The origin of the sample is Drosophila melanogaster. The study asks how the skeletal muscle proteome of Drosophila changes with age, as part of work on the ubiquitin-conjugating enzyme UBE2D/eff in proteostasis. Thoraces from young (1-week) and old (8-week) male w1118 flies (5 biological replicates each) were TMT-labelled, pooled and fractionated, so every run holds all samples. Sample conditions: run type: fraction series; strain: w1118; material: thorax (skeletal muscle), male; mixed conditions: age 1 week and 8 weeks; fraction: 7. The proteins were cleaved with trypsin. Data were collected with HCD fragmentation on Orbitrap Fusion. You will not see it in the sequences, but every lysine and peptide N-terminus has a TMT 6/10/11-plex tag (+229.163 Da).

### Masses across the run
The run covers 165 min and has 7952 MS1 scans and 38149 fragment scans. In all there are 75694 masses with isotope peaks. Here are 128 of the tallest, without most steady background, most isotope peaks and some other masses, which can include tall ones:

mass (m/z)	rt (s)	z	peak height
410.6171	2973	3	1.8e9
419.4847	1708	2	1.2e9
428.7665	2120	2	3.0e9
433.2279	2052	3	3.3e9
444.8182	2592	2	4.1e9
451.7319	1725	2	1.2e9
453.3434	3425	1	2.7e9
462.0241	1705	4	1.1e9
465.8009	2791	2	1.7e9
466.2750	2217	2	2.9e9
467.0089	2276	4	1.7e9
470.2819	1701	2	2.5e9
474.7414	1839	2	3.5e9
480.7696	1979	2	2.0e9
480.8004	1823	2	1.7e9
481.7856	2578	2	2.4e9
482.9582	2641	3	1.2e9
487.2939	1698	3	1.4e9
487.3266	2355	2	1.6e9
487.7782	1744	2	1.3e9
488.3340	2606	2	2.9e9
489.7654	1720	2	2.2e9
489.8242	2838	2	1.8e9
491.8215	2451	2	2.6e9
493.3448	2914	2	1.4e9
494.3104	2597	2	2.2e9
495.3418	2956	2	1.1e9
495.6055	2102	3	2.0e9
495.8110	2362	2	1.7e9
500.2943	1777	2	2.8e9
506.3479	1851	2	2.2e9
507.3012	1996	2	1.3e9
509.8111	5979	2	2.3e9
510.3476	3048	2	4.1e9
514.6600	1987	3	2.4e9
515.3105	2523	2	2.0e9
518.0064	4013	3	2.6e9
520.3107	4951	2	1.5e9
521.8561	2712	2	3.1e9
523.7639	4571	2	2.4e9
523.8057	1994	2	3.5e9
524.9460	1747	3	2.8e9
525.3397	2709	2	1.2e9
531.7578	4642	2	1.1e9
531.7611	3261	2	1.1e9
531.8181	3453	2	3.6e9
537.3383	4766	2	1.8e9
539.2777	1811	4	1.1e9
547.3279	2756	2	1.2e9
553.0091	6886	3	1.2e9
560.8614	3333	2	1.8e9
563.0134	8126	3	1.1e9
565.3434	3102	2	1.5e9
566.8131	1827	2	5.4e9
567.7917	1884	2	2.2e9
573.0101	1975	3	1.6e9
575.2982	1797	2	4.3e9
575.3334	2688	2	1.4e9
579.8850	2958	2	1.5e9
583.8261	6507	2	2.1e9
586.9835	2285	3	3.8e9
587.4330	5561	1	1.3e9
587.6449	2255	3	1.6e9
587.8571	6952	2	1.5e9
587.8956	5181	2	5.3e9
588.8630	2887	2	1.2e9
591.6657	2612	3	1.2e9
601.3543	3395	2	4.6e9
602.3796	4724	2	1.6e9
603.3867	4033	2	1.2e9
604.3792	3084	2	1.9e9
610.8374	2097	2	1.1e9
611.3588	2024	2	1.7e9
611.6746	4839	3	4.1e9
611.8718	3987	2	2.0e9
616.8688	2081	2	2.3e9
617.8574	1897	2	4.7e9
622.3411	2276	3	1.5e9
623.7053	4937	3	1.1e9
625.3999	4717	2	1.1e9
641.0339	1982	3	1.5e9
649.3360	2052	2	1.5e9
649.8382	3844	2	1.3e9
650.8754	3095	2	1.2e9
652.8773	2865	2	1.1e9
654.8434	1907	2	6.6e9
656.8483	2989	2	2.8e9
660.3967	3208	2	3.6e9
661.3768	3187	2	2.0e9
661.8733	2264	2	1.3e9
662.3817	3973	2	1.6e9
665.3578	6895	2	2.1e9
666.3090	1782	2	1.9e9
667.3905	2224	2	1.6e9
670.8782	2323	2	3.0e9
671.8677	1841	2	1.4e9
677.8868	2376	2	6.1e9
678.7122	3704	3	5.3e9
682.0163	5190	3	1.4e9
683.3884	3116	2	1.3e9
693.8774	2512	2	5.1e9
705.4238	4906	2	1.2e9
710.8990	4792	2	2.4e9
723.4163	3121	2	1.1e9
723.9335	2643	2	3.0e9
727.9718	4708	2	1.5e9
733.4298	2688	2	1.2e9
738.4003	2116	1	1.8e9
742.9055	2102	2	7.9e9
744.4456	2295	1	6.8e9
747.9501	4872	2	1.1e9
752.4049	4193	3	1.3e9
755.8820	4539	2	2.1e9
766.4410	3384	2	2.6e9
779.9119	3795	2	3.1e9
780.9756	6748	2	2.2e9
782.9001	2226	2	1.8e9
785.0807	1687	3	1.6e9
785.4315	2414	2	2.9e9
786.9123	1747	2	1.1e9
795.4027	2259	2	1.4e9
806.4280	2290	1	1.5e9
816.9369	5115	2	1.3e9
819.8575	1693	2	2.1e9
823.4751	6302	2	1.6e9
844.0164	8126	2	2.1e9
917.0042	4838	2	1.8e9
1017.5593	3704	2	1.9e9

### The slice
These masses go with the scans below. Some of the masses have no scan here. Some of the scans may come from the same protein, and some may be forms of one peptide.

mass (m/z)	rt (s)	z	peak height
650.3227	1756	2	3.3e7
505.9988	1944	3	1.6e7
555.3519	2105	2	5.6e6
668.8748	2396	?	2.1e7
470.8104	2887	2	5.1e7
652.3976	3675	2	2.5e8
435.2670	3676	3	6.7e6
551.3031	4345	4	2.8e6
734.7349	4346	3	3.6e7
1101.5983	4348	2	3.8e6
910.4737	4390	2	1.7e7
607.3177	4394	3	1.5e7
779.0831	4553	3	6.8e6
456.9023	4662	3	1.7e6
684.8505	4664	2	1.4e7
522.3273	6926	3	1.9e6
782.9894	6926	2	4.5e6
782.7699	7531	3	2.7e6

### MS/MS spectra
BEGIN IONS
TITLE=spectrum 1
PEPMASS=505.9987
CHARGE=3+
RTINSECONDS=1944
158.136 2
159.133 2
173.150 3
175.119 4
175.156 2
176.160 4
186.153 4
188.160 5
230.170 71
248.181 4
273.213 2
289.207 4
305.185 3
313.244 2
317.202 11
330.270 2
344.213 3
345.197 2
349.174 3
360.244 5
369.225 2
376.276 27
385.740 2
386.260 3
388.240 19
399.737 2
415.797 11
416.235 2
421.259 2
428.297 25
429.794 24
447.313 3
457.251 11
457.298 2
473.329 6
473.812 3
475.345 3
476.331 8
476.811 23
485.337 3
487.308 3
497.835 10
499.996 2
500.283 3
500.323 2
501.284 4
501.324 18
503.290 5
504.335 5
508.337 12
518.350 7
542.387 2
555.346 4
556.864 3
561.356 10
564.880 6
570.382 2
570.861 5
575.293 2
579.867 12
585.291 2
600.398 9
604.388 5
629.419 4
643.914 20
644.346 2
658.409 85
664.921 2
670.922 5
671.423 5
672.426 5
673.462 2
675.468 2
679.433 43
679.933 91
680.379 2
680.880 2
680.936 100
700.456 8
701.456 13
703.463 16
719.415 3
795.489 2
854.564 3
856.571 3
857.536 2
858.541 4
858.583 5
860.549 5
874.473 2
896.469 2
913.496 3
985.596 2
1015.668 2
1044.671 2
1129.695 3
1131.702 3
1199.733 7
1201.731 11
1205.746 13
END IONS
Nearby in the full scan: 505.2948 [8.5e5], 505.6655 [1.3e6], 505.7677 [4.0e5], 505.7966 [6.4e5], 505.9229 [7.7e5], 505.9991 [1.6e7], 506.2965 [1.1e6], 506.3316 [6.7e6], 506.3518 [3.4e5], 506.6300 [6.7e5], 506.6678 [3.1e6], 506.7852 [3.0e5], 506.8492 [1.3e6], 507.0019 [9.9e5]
Rank 1: SAIKPGQK 0.99
Source protein: Adenine phosphoribosyltransferase (Aprt, P12426)
Assignments: y4 658.409; whole tag 230.170; y1 376.276; b4++ 429.794; b2 388.240; b3 501.324; y5++ 508.337; b1 317.202; y3 561.356; y7++ 600.398; a3 473.329; y6++ 564.880; b7++ 570.861; a2 360.244; b4 858.583; y2 504.335; a1 289.207; y2-NH3 487.308; y5 1015.668; int(AIK) 542.387; p-H2O+++ 499.996; p-NH3+++ 500.323

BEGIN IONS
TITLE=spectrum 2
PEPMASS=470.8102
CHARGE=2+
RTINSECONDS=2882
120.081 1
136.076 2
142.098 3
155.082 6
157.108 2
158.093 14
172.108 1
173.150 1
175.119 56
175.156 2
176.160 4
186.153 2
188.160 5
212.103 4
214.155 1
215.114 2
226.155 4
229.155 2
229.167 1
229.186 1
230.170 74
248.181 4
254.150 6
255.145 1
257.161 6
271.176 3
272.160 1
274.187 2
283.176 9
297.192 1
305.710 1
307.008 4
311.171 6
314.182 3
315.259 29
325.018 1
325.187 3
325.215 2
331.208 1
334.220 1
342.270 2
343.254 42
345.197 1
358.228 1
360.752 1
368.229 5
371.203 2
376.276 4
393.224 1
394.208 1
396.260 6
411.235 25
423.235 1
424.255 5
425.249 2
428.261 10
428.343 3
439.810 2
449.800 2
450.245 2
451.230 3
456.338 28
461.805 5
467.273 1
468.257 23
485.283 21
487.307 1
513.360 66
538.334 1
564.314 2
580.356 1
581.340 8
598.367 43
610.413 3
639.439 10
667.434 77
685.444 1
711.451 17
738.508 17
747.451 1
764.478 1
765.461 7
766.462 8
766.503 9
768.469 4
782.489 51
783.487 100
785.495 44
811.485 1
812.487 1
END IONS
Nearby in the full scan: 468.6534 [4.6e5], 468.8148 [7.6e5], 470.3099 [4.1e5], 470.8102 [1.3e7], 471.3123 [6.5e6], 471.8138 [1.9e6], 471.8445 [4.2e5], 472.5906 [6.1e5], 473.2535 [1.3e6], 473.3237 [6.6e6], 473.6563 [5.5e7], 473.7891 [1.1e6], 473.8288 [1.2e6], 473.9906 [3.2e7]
Rank 1: ILGPGVR 0.99
Source protein: LD15494p (Dmel\CG6321, Q9VTD9)
Assignments: b5 667.434; whole tag 230.170; b3 513.360; y1 175.119; y6 598.367; b1 343.254; a1 315.259; b2 456.338; y4-NH3 411.235; y5-NH3 468.257; y5 485.283; a6 738.508; y1-NH3 158.093; a5 639.439; y4 428.261; b6 766.503; y6-NH3 581.340; int(GP) 155.082; int(GPGV) 311.171; y2-NH3 257.161; int(PGV) 254.150; p-H2O++ 461.805; int(GPG) 212.103; y3-NH3 314.182; a2 428.343; int(LGPG) 325.187; b4 610.413; y2 274.187; y1-H2O 157.108; y3 331.208

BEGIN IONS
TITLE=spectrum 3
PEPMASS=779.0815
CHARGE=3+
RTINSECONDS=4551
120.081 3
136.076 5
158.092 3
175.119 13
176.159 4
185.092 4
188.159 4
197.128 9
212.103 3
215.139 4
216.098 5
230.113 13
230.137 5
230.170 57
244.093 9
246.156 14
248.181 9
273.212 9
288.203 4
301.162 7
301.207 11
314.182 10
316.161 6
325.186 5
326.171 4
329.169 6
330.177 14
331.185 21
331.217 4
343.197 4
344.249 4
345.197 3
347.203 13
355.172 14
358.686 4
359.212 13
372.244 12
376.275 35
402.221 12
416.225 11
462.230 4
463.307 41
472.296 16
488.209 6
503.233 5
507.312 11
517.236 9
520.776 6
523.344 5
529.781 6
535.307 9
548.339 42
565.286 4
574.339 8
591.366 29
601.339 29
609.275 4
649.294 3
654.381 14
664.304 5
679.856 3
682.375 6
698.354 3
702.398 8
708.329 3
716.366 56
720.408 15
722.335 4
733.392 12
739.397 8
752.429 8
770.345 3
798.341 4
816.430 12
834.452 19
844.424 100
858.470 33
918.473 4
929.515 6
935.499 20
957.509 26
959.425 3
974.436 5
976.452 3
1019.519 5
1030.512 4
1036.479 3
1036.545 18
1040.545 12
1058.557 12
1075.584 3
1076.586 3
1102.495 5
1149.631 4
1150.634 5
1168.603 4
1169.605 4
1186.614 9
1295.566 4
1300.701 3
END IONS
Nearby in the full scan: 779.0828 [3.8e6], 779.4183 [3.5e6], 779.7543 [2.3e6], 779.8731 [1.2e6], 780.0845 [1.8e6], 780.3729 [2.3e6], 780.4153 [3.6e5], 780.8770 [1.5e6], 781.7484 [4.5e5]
Rank 1: ELEDQITQLTTNEQSK 0.99
Source protein: WD repeat-containing protein 55 homolog (CG14722, Q8T088)
Assignments: b5 844.424; whole tag 230.170; b4 716.366; y2 463.307; y1 376.275; b3 601.339; y3 591.366; b6 957.509; y6 935.499; y5 834.452; y7 1036.545; b2 472.296; y4 720.408; b1 359.212; int(TQ) 230.113; a5 816.430; b7-H2O 1040.545; b7 1058.557; b8 1186.614; int(DQ) 244.093; int(IT-H2O) 197.128; y3-NH3 574.339; y4-H2O 702.398; a6 929.515; y8 iso1 1150.634; int(TN) 216.098; y7-NH3 1019.519; int(QIT-H2O) 325.186; int(QIT) 343.197; y6-NH3 918.473; int(IT) 215.139; y8 1149.631; a1 331.217; b8-H2O iso1 1169.605; b8-H2O 1168.603; b4-H2O 698.354; int(TQ-H2O) 212.103

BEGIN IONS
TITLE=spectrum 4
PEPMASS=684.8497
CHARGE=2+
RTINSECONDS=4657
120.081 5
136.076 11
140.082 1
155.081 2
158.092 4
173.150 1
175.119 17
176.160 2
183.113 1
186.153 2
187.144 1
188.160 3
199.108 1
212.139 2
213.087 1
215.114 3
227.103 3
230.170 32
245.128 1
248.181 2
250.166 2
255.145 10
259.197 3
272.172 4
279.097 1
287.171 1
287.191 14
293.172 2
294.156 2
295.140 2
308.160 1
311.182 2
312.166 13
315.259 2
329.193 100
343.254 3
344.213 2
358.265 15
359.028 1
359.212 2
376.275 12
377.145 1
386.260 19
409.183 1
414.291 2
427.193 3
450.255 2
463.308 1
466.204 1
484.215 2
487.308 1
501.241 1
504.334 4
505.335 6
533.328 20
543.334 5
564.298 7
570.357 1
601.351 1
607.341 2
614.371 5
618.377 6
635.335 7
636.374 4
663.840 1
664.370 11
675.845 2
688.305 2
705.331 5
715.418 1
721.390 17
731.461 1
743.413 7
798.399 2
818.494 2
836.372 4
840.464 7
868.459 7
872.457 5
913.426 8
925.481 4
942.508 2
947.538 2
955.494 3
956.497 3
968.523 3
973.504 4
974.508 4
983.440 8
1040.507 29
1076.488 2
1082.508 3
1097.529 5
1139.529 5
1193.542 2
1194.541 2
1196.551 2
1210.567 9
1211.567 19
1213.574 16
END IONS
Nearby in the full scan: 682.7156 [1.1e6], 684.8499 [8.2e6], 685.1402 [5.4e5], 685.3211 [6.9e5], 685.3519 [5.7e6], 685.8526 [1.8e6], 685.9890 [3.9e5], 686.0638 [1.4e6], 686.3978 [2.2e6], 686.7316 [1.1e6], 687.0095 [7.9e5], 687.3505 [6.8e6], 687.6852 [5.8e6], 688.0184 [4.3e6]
Rank 1: GVFMGFGDGPR 0.99
Source protein: Probable cytochrome P450 28a5 (Cyp28a5, Q9V419)
Assignments: y3 329.193; whole tag 230.170; b8 1040.507; b3 533.328; b2 386.260; b5 721.390; y1 175.119; a2 358.265; b1 287.191; y3-NH3 312.166; b4 664.370; y2-NH3 255.145; y9 983.440; b6 868.459; a6 840.464; a3 505.335; b9 1097.529; immonium F 120.081; y7 705.331; b7 925.481; y8 836.372; y1-NH3 158.092; a4 636.374; y2 272.172; y4-NH3 427.193; a1 259.197; y10 1082.508; y5-NH3 484.215; y3-H2O 311.182; int(GP) 155.081; p-H2O++ 675.845; y7-NH3 688.305; y5 501.241; int(GFGD) 377.145

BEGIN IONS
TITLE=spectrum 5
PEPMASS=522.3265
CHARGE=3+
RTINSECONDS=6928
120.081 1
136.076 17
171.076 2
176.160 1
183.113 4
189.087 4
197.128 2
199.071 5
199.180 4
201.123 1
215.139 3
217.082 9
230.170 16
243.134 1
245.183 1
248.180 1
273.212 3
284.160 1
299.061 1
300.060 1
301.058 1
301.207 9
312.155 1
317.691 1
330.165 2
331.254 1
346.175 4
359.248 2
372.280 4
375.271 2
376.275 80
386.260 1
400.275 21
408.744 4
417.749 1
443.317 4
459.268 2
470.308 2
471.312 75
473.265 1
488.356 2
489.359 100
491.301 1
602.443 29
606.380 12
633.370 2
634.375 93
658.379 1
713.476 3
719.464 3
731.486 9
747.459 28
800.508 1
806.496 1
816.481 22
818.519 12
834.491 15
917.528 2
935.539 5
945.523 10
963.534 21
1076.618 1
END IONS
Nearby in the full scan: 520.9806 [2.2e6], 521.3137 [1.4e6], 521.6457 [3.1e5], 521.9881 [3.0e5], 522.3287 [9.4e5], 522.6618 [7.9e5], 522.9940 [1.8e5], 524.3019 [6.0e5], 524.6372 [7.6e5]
Rank 1: AVAYLSEIIK 0.99
Source protein: Drosophila dodeca-satellite protein 1 (Dp1, Q9U982)
Assignments: y2 489.359; b4 634.375; y1 376.275; b3 471.312; y3 602.443; b5 747.459; b6-H2O 816.481; b7 963.534; b2 400.275; immonium Y 136.076; whole tag 230.170; b6 834.491; a4 606.380; y5 818.519; b7-H2O 945.523; b1 301.207; int(SE) 217.082; y4 731.486; a7 935.539; int(SE-H2O) 199.071; a3 443.317; int(LS-H2O) 183.113; int(SE-CO) 189.087; a2 372.280; a5 719.464; int(EI-CO) 215.139; y4-H2O 713.476; a1 273.212; int(LSE) 330.165; y1-NH3 359.248; b8 1076.618; int(LS) 201.123; a6 806.496; int(LSE-H2O) 312.155; y2++ 245.183; y5-H2O 800.508; int(EI) 243.134

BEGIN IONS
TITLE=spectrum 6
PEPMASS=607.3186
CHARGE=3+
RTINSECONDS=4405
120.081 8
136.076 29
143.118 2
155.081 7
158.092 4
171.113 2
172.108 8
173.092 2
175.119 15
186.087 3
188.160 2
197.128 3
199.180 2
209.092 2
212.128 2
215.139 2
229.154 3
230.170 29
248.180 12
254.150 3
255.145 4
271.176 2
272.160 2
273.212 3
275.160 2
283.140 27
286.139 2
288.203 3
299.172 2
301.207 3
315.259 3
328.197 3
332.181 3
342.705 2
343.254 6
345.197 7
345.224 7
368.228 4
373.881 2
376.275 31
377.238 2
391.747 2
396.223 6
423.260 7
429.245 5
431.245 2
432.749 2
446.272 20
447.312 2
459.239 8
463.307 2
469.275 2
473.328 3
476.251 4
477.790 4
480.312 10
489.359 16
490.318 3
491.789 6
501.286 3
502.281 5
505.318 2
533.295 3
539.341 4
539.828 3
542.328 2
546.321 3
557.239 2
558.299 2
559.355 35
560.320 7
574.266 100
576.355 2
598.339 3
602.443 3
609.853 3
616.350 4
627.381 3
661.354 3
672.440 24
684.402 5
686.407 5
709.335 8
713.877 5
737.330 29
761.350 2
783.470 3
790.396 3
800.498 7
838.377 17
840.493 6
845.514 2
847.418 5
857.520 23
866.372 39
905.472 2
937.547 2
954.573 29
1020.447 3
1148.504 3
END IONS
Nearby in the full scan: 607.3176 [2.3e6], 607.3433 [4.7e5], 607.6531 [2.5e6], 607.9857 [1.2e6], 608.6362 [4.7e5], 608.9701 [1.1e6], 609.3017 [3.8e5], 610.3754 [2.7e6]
Rank 1: DNDYEPGQIITGLR 0.99
Source protein: Probable cytochrome P450 28a5 (Cyp28a5, Q9V419)
Assignments: b3 574.266; b5 866.372; y5 559.355; y9 954.573; immonium Y 136.076; b4 737.330; whole tag 230.170; int(PGQ) 283.140; y6 672.440; y8 857.520; y4 446.272; a5 838.377; y1 175.119; a4 709.335; b2 459.239; int(PG) 155.081; y7 800.498; b1 345.197; y3 345.224; int(PGQI) 396.223; y8-NH3 840.493; y4-NH3 429.245; y9++ 477.790; y1-NH3 158.092; b8 1148.504; y7-NH3 783.470; y3-NH3 328.197; int(GQ) 186.087; y2 288.203; int(IT-H2O) 197.128; b7 1020.447; int(ITG-H2O) 254.150; y7-H2O++ 391.747; int(IT) 215.139; int(ITG) 272.160; y2-NH3 271.176; int(GL) 171.113; int(GQI) 299.172; b3-NH3 557.239; y9-NH3 937.547; y5-NH3 542.328; y9-NH3++ 469.275; a2 431.245; int(GL-CO) 143.118

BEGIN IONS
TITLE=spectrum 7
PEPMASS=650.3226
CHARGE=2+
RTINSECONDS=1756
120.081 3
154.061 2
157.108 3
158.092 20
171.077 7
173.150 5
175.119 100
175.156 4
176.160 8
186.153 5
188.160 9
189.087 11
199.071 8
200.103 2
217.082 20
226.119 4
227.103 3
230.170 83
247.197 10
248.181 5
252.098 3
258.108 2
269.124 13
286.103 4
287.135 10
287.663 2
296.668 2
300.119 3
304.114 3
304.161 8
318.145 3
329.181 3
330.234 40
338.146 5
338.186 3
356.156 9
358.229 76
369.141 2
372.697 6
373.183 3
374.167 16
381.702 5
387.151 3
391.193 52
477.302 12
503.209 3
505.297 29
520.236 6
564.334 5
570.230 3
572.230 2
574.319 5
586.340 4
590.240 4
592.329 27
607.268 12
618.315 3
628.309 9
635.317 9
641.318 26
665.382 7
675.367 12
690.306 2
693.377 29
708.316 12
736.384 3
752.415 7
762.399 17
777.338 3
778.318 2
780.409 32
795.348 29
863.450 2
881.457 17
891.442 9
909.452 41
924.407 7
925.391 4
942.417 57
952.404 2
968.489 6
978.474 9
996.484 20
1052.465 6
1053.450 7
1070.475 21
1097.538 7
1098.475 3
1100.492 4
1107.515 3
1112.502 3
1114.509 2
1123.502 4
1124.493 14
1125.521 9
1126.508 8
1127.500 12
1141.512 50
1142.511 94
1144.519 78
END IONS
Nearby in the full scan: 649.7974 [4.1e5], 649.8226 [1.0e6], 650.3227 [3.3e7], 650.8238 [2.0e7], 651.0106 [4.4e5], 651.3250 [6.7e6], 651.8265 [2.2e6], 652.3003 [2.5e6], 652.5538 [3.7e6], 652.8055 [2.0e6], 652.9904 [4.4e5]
Rank 1: QFSTSESER 0.99
Source protein: Tyrosine-protein phosphatase non-receptor type 61F (Ptp61F, Q9W0G1)
Assignments: y1 175.119; whole tag 230.170; b1 358.229; y8 942.417; y3 391.193; b6 909.452; a1 330.234; b5 780.409; b2 505.297; b4 693.377; y7 795.348; b3 592.329; p-H2O++ 641.318; y1-NH3 158.092; int(SE) 217.082; b7 996.484; a6 881.457; b5-H2O 762.399; y3-NH3 374.167; a2 477.302; b4-H2O 675.367; y5 607.268; y6 708.316; int(ST) 189.087; y2-NH3 287.135; b7-H2O 978.474; b6-H2O 891.442; b8 1125.521; y2 304.161; int(SE-H2O) 199.071; a4 665.382; a5 752.415; int(ST-H2O) 171.077; a8 1097.538; y8-H2O 924.407; a7 968.489; y4 520.236; b3-H2O 574.319; a3 564.334; int(SES-H2O) 286.103; y8-NH3 925.391; y5-NH3 590.240; y3-H2O 373.183; y7-H2O 777.338; y4-NH3 503.209; int(SES) 304.114; immonium F 120.081; y1-H2O 157.108; b8-H2O 1107.515; y7-NH3 778.318; y6-H2O 690.306

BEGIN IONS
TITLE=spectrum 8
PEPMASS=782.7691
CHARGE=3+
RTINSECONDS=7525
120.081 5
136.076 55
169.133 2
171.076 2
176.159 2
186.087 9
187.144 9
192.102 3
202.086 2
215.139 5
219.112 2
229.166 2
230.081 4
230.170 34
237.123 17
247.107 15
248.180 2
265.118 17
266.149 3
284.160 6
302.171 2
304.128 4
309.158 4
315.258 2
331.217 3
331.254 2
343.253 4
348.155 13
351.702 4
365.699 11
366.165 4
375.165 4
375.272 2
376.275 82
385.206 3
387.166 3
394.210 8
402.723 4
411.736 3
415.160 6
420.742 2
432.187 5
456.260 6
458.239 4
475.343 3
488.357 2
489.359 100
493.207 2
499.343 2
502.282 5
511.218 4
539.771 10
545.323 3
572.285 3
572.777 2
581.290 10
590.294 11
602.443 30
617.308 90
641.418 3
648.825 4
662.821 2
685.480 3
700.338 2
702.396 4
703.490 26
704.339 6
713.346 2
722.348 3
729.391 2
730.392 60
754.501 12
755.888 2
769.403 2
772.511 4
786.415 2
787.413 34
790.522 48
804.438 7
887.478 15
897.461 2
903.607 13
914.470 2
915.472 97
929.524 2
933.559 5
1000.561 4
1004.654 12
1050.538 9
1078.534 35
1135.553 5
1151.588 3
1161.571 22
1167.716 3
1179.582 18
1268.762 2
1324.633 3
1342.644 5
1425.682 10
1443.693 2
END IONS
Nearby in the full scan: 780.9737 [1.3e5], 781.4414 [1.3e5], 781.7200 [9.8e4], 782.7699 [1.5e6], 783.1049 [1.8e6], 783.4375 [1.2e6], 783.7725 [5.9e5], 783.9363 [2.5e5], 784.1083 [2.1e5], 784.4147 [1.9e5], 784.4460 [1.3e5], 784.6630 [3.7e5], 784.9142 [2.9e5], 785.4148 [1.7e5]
Rank 1: TGNDIGQYTYTLSTLLK 0.99
Source protein: Extended synaptotagmin-like protein 2, isoform C (Esyt2, A0A0B4K6F9)
Assignments: y2 489.359; b7 915.472; b4 617.308; y1 376.275; b5 730.392; immonium Y 136.076; y5 790.522; b8 1078.534; whole tag 230.170; b6 787.413; y3 602.443; y4 703.490; b9-H2O 1161.571; b9 1179.582; int(YT) 265.118; int(YT-CO) 237.123; int(YT-H2O) 247.107; a7 887.478; int(TYT-H2O) 348.155; y6 903.607; y7 1004.654; b11-H2O 1425.682; int(TL-CO) 187.144; a8 1050.538; int(GQ) 186.087; int(TLS-H2O) 284.160; int(TL) 215.139; b3 502.282; b10 1342.644; a5 702.396; y5-H2O 772.511; int(TYT) 366.165; a9 1151.588; b1 331.217; y8 1167.716; y4-H2O 685.480; b10-H2O 1324.633; b11 1443.693; b7-H2O 897.461; y9 1268.762; int(TLS) 302.171; b6-H2O 769.403

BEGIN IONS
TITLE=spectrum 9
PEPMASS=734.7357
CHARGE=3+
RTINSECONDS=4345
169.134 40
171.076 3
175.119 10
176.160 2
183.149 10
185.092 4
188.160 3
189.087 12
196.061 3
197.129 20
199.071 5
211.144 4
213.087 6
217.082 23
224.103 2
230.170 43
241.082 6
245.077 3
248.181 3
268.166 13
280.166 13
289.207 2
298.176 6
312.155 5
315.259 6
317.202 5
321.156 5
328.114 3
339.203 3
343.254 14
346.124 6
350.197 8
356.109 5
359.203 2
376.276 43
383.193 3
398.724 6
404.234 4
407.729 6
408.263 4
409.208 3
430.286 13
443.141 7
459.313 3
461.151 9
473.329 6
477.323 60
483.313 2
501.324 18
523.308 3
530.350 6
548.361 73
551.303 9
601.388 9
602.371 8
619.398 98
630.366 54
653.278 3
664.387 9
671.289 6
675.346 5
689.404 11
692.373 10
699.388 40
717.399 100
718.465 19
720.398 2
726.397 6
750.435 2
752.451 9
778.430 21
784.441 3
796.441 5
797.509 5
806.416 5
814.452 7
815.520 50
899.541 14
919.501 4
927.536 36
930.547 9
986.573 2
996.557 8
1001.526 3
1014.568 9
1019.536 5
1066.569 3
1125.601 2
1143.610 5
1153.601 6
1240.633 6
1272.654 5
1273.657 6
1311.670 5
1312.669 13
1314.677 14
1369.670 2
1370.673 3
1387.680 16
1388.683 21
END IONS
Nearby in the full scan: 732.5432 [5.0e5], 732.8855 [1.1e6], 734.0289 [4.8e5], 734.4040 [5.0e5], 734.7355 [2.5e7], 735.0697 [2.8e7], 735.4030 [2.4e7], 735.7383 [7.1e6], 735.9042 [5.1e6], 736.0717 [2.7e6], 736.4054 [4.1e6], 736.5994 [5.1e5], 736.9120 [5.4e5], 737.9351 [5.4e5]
Rank 1: LSAESPISEEDPVAATK 0.99
Source protein: Extended synaptotagmin-like protein 2, isoform C (Esyt2, A0A0B4K6F9)
Assignments: b5 717.399; y4 619.398; y3 548.361; y2 477.323; b4 630.366; y6 815.520; whole tag 230.170; y1 376.276; int(PV-CO) 169.134; b5-H2O 699.388; b7 927.536; int(ES) 217.082; b11 iso1 1388.683; int(PV) 197.129; y5 718.465; b3 501.324; b11 1387.680; a7 899.541; b1 343.254; int(PVA) 268.166; int(SPI-H2O) 280.166; b2 430.286; int(ES-CO) 189.087; a5 689.404; int(PI-CO) 183.149; int(SEED) 461.151; y7 930.547; b8 1014.568; y4-H2O 601.388; y4-NH3 602.371; b8-H2O 996.557; b6 814.452; int(SPI) 298.176; int(SEE) 346.124; a1 315.259; int(PISEED) 671.289; int(DP) 213.087; y3-H2O 530.350; a3 473.329; b10 iso1 1273.657; b9 1143.610; b10 1272.654; int(DPV) 312.155; int(ES-H2O) 199.071; y6-H2O 797.509; b6-H2O 796.441; y6++ 408.263; int(PI) 211.144; int(SP) 185.092; int(PVAA) 339.203; int(ED) 245.077; b11-H2O iso1 1370.673; int(SEE-H2O) 328.114; y2-H2O 459.313; int(DPVA) 383.193; a8 986.573; b3-H2O 483.313; b9-H2O 1125.601; b11-H2O 1369.670

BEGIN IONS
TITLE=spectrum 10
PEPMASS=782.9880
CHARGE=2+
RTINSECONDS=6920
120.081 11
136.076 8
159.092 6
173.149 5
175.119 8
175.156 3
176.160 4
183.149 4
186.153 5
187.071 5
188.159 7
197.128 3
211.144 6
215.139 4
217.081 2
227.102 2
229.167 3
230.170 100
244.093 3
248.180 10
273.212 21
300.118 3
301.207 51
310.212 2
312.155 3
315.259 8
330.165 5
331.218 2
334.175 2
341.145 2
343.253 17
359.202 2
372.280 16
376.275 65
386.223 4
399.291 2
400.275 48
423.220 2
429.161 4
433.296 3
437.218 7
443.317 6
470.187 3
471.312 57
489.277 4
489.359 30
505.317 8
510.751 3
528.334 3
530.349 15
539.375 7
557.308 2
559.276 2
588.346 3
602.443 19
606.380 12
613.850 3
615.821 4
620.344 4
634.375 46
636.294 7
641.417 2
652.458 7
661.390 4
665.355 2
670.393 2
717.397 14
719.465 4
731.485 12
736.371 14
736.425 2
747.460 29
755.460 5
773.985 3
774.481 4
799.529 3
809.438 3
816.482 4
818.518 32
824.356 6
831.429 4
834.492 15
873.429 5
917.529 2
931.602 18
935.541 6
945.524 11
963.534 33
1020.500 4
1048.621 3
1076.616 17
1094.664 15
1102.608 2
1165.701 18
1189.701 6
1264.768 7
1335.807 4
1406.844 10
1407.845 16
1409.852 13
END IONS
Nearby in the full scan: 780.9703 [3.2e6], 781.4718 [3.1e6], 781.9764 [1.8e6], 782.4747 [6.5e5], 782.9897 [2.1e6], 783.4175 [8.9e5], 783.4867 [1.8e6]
Same neutral mass as scan 5, at another charge and at about the same time. Recurring here: scan 5's b6, b7, b8, y1, y2, y3, y4 and y5.
Rank 1: AVAYLSEIIK 0.99
Source protein: Drosophila dodeca-satellite protein 1 (Dp1, Q9U982)
Assignments: whole tag 230.170; y1 376.275; b3 471.312; b1 301.207; b2 400.275; b4 634.375; b7 963.534; y5 818.518; y2 489.359; b5 747.460; a1 273.212; y3 602.443; y6 931.602; y8 1165.701; b8 1076.616; a2 372.280; b6 834.492; y7 1094.664; a4 606.380; y4 731.485; b7-H2O 945.524; immonium Y 136.076; y9 1264.768; b9 1189.701; a7 935.541; a3 443.317; int(LSE) 330.165; a5 719.465; b6-H2O 816.482; p-NH3++ 774.481; a8 1048.621; int(LSE-H2O) 312.155; p-H2O++ 773.985; int(SE) 217.081; int(VAY) 334.175

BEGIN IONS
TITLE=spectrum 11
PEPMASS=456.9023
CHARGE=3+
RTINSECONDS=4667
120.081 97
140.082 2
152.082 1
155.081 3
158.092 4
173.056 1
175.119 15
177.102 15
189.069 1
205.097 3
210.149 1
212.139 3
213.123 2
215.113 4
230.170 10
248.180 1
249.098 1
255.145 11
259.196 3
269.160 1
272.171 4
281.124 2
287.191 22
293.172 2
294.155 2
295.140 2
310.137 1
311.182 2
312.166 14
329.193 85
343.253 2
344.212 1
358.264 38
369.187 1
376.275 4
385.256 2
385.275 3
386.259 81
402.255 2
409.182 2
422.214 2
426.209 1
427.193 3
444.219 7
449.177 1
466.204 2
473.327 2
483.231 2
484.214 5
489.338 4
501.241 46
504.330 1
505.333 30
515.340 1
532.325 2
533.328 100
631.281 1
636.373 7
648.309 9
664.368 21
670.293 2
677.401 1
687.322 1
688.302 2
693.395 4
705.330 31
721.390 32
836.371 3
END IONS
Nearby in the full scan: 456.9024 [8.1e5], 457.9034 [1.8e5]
Same neutral mass as scan 4, at another charge and at about the same time. The peaks in common include scan 4's b4, b5, y1, y2, y3, y5, y7 and y8.
Rank 1: GVFMGFGDGPR 0.99
Source protein: Probable cytochrome P450 28a5 (Cyp28a5, Q9V419)
Assignments: b3 533.328; immonium F 120.081; y3 329.193; b2 386.259; y5 501.241; a2 358.264; b5 721.390; y7 705.330; a3 505.333; b1 287.191; b4 664.368; y1 175.119; int(GF-CO) 177.102; y3-NH3 312.166; y2-NH3 255.145; whole tag 230.170; y6 648.309; a4 636.373; y4 444.219; y5-NH3 484.214; y1-NH3 158.092; y2 272.171; a5 693.395; a1 259.196; int(GF) 205.097; int(GP) 155.081; y8 836.371; y4-NH3 427.193; y3-H2O 311.182; y5-H2O 483.231; y7-NH3 688.302; int(GD) 173.056; y4-H2O 426.209; y6-NH3 631.281; int(MG) 189.069; y7-H2O 687.322

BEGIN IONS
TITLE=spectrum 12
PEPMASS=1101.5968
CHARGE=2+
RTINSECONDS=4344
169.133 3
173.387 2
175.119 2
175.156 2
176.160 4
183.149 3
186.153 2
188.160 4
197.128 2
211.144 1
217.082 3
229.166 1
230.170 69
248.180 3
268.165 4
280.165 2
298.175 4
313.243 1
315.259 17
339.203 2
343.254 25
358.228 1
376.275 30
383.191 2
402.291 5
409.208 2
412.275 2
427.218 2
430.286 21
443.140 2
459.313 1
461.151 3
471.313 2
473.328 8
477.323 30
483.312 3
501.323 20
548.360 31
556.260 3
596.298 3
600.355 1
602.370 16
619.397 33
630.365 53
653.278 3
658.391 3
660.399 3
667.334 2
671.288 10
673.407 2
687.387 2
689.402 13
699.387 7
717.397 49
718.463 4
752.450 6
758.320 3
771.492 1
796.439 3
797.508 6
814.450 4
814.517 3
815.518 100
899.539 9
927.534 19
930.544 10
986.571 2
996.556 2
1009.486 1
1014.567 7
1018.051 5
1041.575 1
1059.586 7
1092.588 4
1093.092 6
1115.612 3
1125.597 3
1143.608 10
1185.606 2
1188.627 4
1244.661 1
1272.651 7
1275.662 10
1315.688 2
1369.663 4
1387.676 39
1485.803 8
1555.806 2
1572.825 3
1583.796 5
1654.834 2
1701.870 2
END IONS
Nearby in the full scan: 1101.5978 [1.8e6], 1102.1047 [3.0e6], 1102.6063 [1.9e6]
Same neutral mass as scan 9, in a different charge state and at about the same time. The peaks in common include scan 9's b11, y1, y2, y3, y4, y5, y6 and y7.
Rank 1: LSAESPISEEDPVAATK 0.99
Source protein: Extended synaptotagmin-like protein 2, isoform C (Esyt2, A0A0B4K6F9)
Assignments: y6 815.518; whole tag 230.170; b4 630.365; b5 717.397; b11 1387.676; y4 619.397; y3 548.360; y2 477.323; y1 376.275; b1 343.254; b2 430.286; b3 501.323; b7 927.534; a1 315.259; y4-NH3 602.370; a5 689.402; y10 1275.662; y7 930.544; b9 1143.608; int(PISEED) 671.288; a7 899.539; a3 473.328; y12 1485.803; b5-H2O 699.387; b8 1014.567; y8 1059.586; b10 1272.651; p-NH3++ 1093.092; y6-H2O 797.508; b13 1583.796; a2 402.291; b11-H2O 1369.663; int(PVA) 268.165; int(SPI) 298.175; y9 1188.627; b6 814.450; y5 718.463; p-H2O++ 1092.588; y13 1572.825; int(PI-CO) 183.149; int(PISEE) 556.260; b3-H2O 483.312; int(ES) 217.082; int(PV-CO) 169.133; b9-H2O 1125.597; int(SEED) 461.151; b6-H2O 796.439; a9 1115.612; b14 1654.834; int(PV) 197.128; y13-NH3 1555.806; int(ESPI) 427.218; b8-H2O 996.556; int(DPVA) 383.191; b2-H2O 412.275; int(SPI-H2O) 280.165; a8 986.571; y14 1701.870; int(PVAA) 339.203; int(PI) 211.144; y8-H2O 1041.575; y2-H2O 459.313; a10 1244.661

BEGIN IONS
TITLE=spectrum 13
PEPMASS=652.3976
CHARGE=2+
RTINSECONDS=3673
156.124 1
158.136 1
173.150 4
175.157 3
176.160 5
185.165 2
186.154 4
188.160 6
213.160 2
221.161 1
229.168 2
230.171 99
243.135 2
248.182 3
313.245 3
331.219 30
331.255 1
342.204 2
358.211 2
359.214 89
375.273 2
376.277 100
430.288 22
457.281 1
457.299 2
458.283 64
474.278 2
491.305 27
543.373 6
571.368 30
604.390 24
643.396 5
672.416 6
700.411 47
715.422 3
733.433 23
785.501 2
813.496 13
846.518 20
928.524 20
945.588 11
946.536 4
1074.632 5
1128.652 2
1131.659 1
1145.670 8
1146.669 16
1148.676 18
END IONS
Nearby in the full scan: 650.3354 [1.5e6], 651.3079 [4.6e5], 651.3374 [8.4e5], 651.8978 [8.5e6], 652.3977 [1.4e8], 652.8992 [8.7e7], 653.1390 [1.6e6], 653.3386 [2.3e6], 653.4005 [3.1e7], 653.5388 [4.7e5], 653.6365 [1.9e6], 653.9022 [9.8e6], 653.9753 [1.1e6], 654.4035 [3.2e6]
Rank 1: EVIEIDK 0.99
Source protein: Drosophila dodeca-satellite protein 1 (Dp1, Q9U982)
Assignments: y1 376.277; whole tag 230.171; b1 359.214; b2 458.283; b4 700.411; a1 331.219; b3 571.368; y2 491.305; y3 604.390; y4 733.433; a2 430.288; y5 846.518; b6 928.524; b5 813.496; y6 945.588; a3 543.373; a4 672.416; p-H2O++ 643.396; y4-H2O 715.422; int(VIE) 342.204; a5 785.501; int(VI-CO) 185.165; int(IE) 243.135; int(VI) 213.160; y2-NH3 474.278; y4-H2O++ 358.211

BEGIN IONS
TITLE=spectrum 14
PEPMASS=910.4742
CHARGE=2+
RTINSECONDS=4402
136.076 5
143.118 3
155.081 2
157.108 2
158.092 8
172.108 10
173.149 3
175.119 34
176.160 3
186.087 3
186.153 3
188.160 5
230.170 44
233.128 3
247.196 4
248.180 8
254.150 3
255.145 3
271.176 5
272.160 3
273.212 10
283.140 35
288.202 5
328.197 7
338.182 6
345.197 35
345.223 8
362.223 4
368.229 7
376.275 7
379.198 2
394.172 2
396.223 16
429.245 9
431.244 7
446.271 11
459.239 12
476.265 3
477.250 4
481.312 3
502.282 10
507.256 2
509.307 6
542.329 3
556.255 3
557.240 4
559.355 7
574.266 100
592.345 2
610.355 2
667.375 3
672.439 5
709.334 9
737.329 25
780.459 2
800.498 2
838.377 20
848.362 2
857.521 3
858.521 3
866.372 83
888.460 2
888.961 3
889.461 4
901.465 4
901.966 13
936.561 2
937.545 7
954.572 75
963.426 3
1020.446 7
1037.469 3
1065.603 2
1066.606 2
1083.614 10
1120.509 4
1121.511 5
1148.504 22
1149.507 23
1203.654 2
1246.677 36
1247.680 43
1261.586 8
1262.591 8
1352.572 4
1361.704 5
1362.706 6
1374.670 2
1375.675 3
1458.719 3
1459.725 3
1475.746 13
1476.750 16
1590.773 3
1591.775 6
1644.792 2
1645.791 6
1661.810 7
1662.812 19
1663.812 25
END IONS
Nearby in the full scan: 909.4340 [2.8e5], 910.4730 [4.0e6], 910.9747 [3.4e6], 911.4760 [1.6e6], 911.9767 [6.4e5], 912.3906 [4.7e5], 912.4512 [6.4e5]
The same neutral mass as scan 6, in a different charge state and at about the same time. Recurring here: that scan's y2, y3, y4, y5, y6, y7, y8 and y9.
Rank 1: DNDYEPGQIITGLR 0.99
Source protein: Probable cytochrome P450 28a5 (Cyp28a5, Q9V419)
Assignments: b3 574.266; b5 866.372; y9 954.572; whole tag 230.170; y11 iso1 1247.680; y11 1246.677; int(PGQ) 283.140; b1 345.197; y1 175.119; b4 737.329; b8 iso1 1149.507; b8 1148.504; a5 838.377; int(PGQI) 396.223; p-NH3++ 901.966; b2 459.239; y4 446.271; y10 1083.614; y4-NH3 429.245; a4 709.334; b9 iso1 1262.591; y3 345.223; b9 1261.586; y1-NH3 158.092; b7 1020.446; y5 559.355; y9-NH3 937.545; y3-NH3 328.197; a2 431.244; y12 iso1 1362.706; int(PGQII) 509.307; y6 672.439; immonium Y 136.076; a8 iso1 1121.511; y2-NH3 271.176; y2 288.202; y12 1361.704; a8 1120.509; b3-NH3 557.240; p-H2O++ 901.465; b6 963.426; y8 iso1 858.521; int(ITG-H2O) 254.150; int(ITG) 272.160; y8 857.521; b10 iso1 1375.675; y5-NH3 542.329; int(GQ) 186.087; b3-H2O 556.255; b10 1374.670; y9-H2O 936.561; y10-H2O iso1 1066.606; y7 800.498; int(PGQIIT) 610.355; int(PG) 155.081; y10-H2O 1065.603; b5-H2O 848.362; y1-H2O 157.108

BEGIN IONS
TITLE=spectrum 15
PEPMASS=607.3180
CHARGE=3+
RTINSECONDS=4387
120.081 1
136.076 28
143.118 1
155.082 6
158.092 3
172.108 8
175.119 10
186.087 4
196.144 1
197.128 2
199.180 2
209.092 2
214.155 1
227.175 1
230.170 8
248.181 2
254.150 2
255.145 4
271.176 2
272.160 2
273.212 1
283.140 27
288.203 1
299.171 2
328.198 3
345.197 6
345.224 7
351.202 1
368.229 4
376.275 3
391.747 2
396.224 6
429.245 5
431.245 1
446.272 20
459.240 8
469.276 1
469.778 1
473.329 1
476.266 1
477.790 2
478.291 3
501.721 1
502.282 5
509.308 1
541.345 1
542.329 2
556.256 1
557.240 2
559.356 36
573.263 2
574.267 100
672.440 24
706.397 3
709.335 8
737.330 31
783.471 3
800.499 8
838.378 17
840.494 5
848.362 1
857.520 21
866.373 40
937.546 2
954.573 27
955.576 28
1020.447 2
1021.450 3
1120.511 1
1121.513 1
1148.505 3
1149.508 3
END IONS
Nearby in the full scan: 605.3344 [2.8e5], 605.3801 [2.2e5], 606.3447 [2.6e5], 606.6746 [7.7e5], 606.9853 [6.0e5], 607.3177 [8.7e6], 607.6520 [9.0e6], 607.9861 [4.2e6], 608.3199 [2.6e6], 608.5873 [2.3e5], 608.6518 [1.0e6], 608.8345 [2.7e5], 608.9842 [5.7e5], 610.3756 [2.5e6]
Same neutral mass as scan 14, in a different charge state and at about the same time. The peaks in common include that scan's y2, y3, y4, y5, y6, y7, y8 and y9.
Rank 1: DNDYEPGQIITGLR 0.99
Source protein: Probable cytochrome P450 28a5 (Cyp28a5, Q9V419)
Assignments: b3 574.267; b5 866.373; y5 559.356; b4 737.330; y9 iso1 955.576; immonium Y 136.076; int(PGQ) 283.140; y9 954.573; y6 672.440; y8 857.520; y4 446.272; a5 838.378; y1 175.119; b2 459.240; y7 800.499; whole tag 230.170; a4 709.335; y3 345.224; b1 345.197; int(PG) 155.082; int(PGQI) 396.224; y4-NH3 429.245; y8-NH3 840.494; int(GQ) 186.087; y3-NH3 328.198; b8 iso1 1149.508; y7-NH3 783.471; y1-NH3 158.092; b8 1148.505; y9++ iso1 478.291; b7 iso1 1021.450; int(ITG-H2O) 254.150; b7 1020.447; y9++ 477.790; y2-NH3 271.176; int(ITG) 272.160; y7-H2O++ 391.747; b3-NH3 557.240; y9-NH3 937.546; int(GQI) 299.171; int(II-CO) 199.180; y5-NH3 542.329; a2 431.245; y2 288.203; b5-H2O 848.362; b3-H2O 556.256; y9-NH3++ 469.276; a8 iso1 1121.513; int(II) 227.175; a8 1120.511; int(PGQII) 509.308; y5-H2O 541.345

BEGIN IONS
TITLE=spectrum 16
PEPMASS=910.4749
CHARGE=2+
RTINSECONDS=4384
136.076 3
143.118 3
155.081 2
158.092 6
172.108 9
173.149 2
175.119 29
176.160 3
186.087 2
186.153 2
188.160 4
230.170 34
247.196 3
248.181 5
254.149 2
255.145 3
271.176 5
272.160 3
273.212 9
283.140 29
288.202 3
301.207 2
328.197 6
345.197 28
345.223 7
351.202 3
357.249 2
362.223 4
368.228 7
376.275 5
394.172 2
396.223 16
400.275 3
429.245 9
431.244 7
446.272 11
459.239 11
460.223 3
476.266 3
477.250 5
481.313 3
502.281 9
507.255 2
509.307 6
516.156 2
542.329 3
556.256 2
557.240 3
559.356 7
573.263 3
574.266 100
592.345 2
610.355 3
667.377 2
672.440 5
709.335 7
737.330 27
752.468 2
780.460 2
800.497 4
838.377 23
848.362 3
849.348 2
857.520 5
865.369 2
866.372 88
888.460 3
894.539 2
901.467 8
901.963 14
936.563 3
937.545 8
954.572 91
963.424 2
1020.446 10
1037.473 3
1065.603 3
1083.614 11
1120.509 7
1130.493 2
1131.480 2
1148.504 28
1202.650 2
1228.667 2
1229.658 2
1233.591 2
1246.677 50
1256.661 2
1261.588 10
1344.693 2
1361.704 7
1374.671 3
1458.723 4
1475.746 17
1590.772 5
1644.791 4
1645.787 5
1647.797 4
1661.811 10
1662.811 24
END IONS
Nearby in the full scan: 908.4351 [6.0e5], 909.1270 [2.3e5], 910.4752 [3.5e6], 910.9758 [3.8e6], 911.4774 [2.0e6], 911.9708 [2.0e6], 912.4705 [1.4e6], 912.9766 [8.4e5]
The same neutral mass as scan 6, in a different charge state and at about the same time. The peaks in common include that scan's y2, y3, y4, y5, y6, y7, y8 and y9.
Rank 1: DNDYEPGQIITGLR 0.99
Source protein: Probable cytochrome P450 28a5 (Cyp28a5, Q9V419)
Assignments: b3 574.266; y9 954.572; b5 866.372; y11 1246.677; whole tag 230.170; int(PGQ) 283.140; y1 175.119; b1 345.197; b8 1148.504; b4 737.330; a5 838.377; int(PGQI) 396.223; p-NH3++ 901.963; y10 1083.614; b2 459.239; y4 446.272; b7 1020.446; b9 1261.588; y4-NH3 429.245; y9-NH3 937.545; p-H2O++ 901.467; a4 709.335; y5 559.356; y3 345.223; a2 431.244; a8 1120.509; y12 1361.704; y1-NH3 158.092; int(PGQII) 509.307; y3-NH3 328.197; y6 672.440; y2-NH3 271.176; y8 857.520; y7 800.497; b10 1374.671; y2 288.202; b5-H2O 848.362; y10-H2O 1065.603; immonium Y 136.076; b3-NH3 557.240; y9-H2O 936.563; y5-NH3 542.329; int(PGQIIT) 610.355; int(ITG) 272.160; int(ITG-H2O) 254.149; b8-H2O 1130.493; b6 963.424; y11-NH3 1229.658; b5-NH3 849.348; y11-H2O 1228.667; int(GQ) 186.087; b3-H2O 556.256; b8-NH3 1131.480; a9 1233.591; int(PG) 155.081

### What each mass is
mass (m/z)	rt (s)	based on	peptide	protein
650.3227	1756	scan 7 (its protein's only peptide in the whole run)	QFSTSESER	Ptp61F (rests on one peptide)
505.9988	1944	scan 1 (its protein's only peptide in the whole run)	SAIKPGQK	Aprt (rests on one peptide)
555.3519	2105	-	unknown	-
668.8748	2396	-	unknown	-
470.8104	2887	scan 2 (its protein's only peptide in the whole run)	ILGPGVR	LD15494p (Q9VTD9) (rests on one peptide)
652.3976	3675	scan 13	EVIEIDK	Dp1
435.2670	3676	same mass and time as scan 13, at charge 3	EVIEIDK	Dp1
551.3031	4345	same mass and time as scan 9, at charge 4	LSAESPISEEDPVAATK	Esyt2
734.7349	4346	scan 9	LSAESPISEEDPVAATK	Esyt2
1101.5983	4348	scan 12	LSAESPISEEDPVAATK	Esyt2
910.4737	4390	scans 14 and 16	DNDYEPGQIITGLR	Cyp28a5
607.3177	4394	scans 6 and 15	DNDYEPGQIITGLR	Cyp28a5
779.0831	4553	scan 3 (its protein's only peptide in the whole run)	ELEDQITQLTTNEQSK	CG14722 (rests on one peptide)
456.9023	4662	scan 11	GVFMGFGDGPR	Cyp28a5
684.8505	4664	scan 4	GVFMGFGDGPR	Cyp28a5
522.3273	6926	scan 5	AVAYLSEIIK	Dp1
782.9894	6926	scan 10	AVAYLSEIIK	Dp1
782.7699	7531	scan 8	TGNDIGQYTYTLSTLLK	Esyt2

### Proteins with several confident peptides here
- Scans 4, 6, 11, 14, 15 and 16: 2 peptides of Probable cytochrome P450 28a5 (Cyp28a5, Q9V419). These scans cover residues 438-448 and 482-495 of its 505 residues.
- Scans 5, 10 and 13: 2 peptides of Drosophila dodeca-satellite protein 1 (Dp1, Q9U982). These scans cover residues 436-445 and 1149-1155 of its 1301 residues.
- Scans 8, 9 and 12: 2 peptides of Extended synaptotagmin-like protein 2, isoform C (Esyt2, A0A0B4K6F9). These scans cover residues 571-587 and 665-681 of its 853 residues.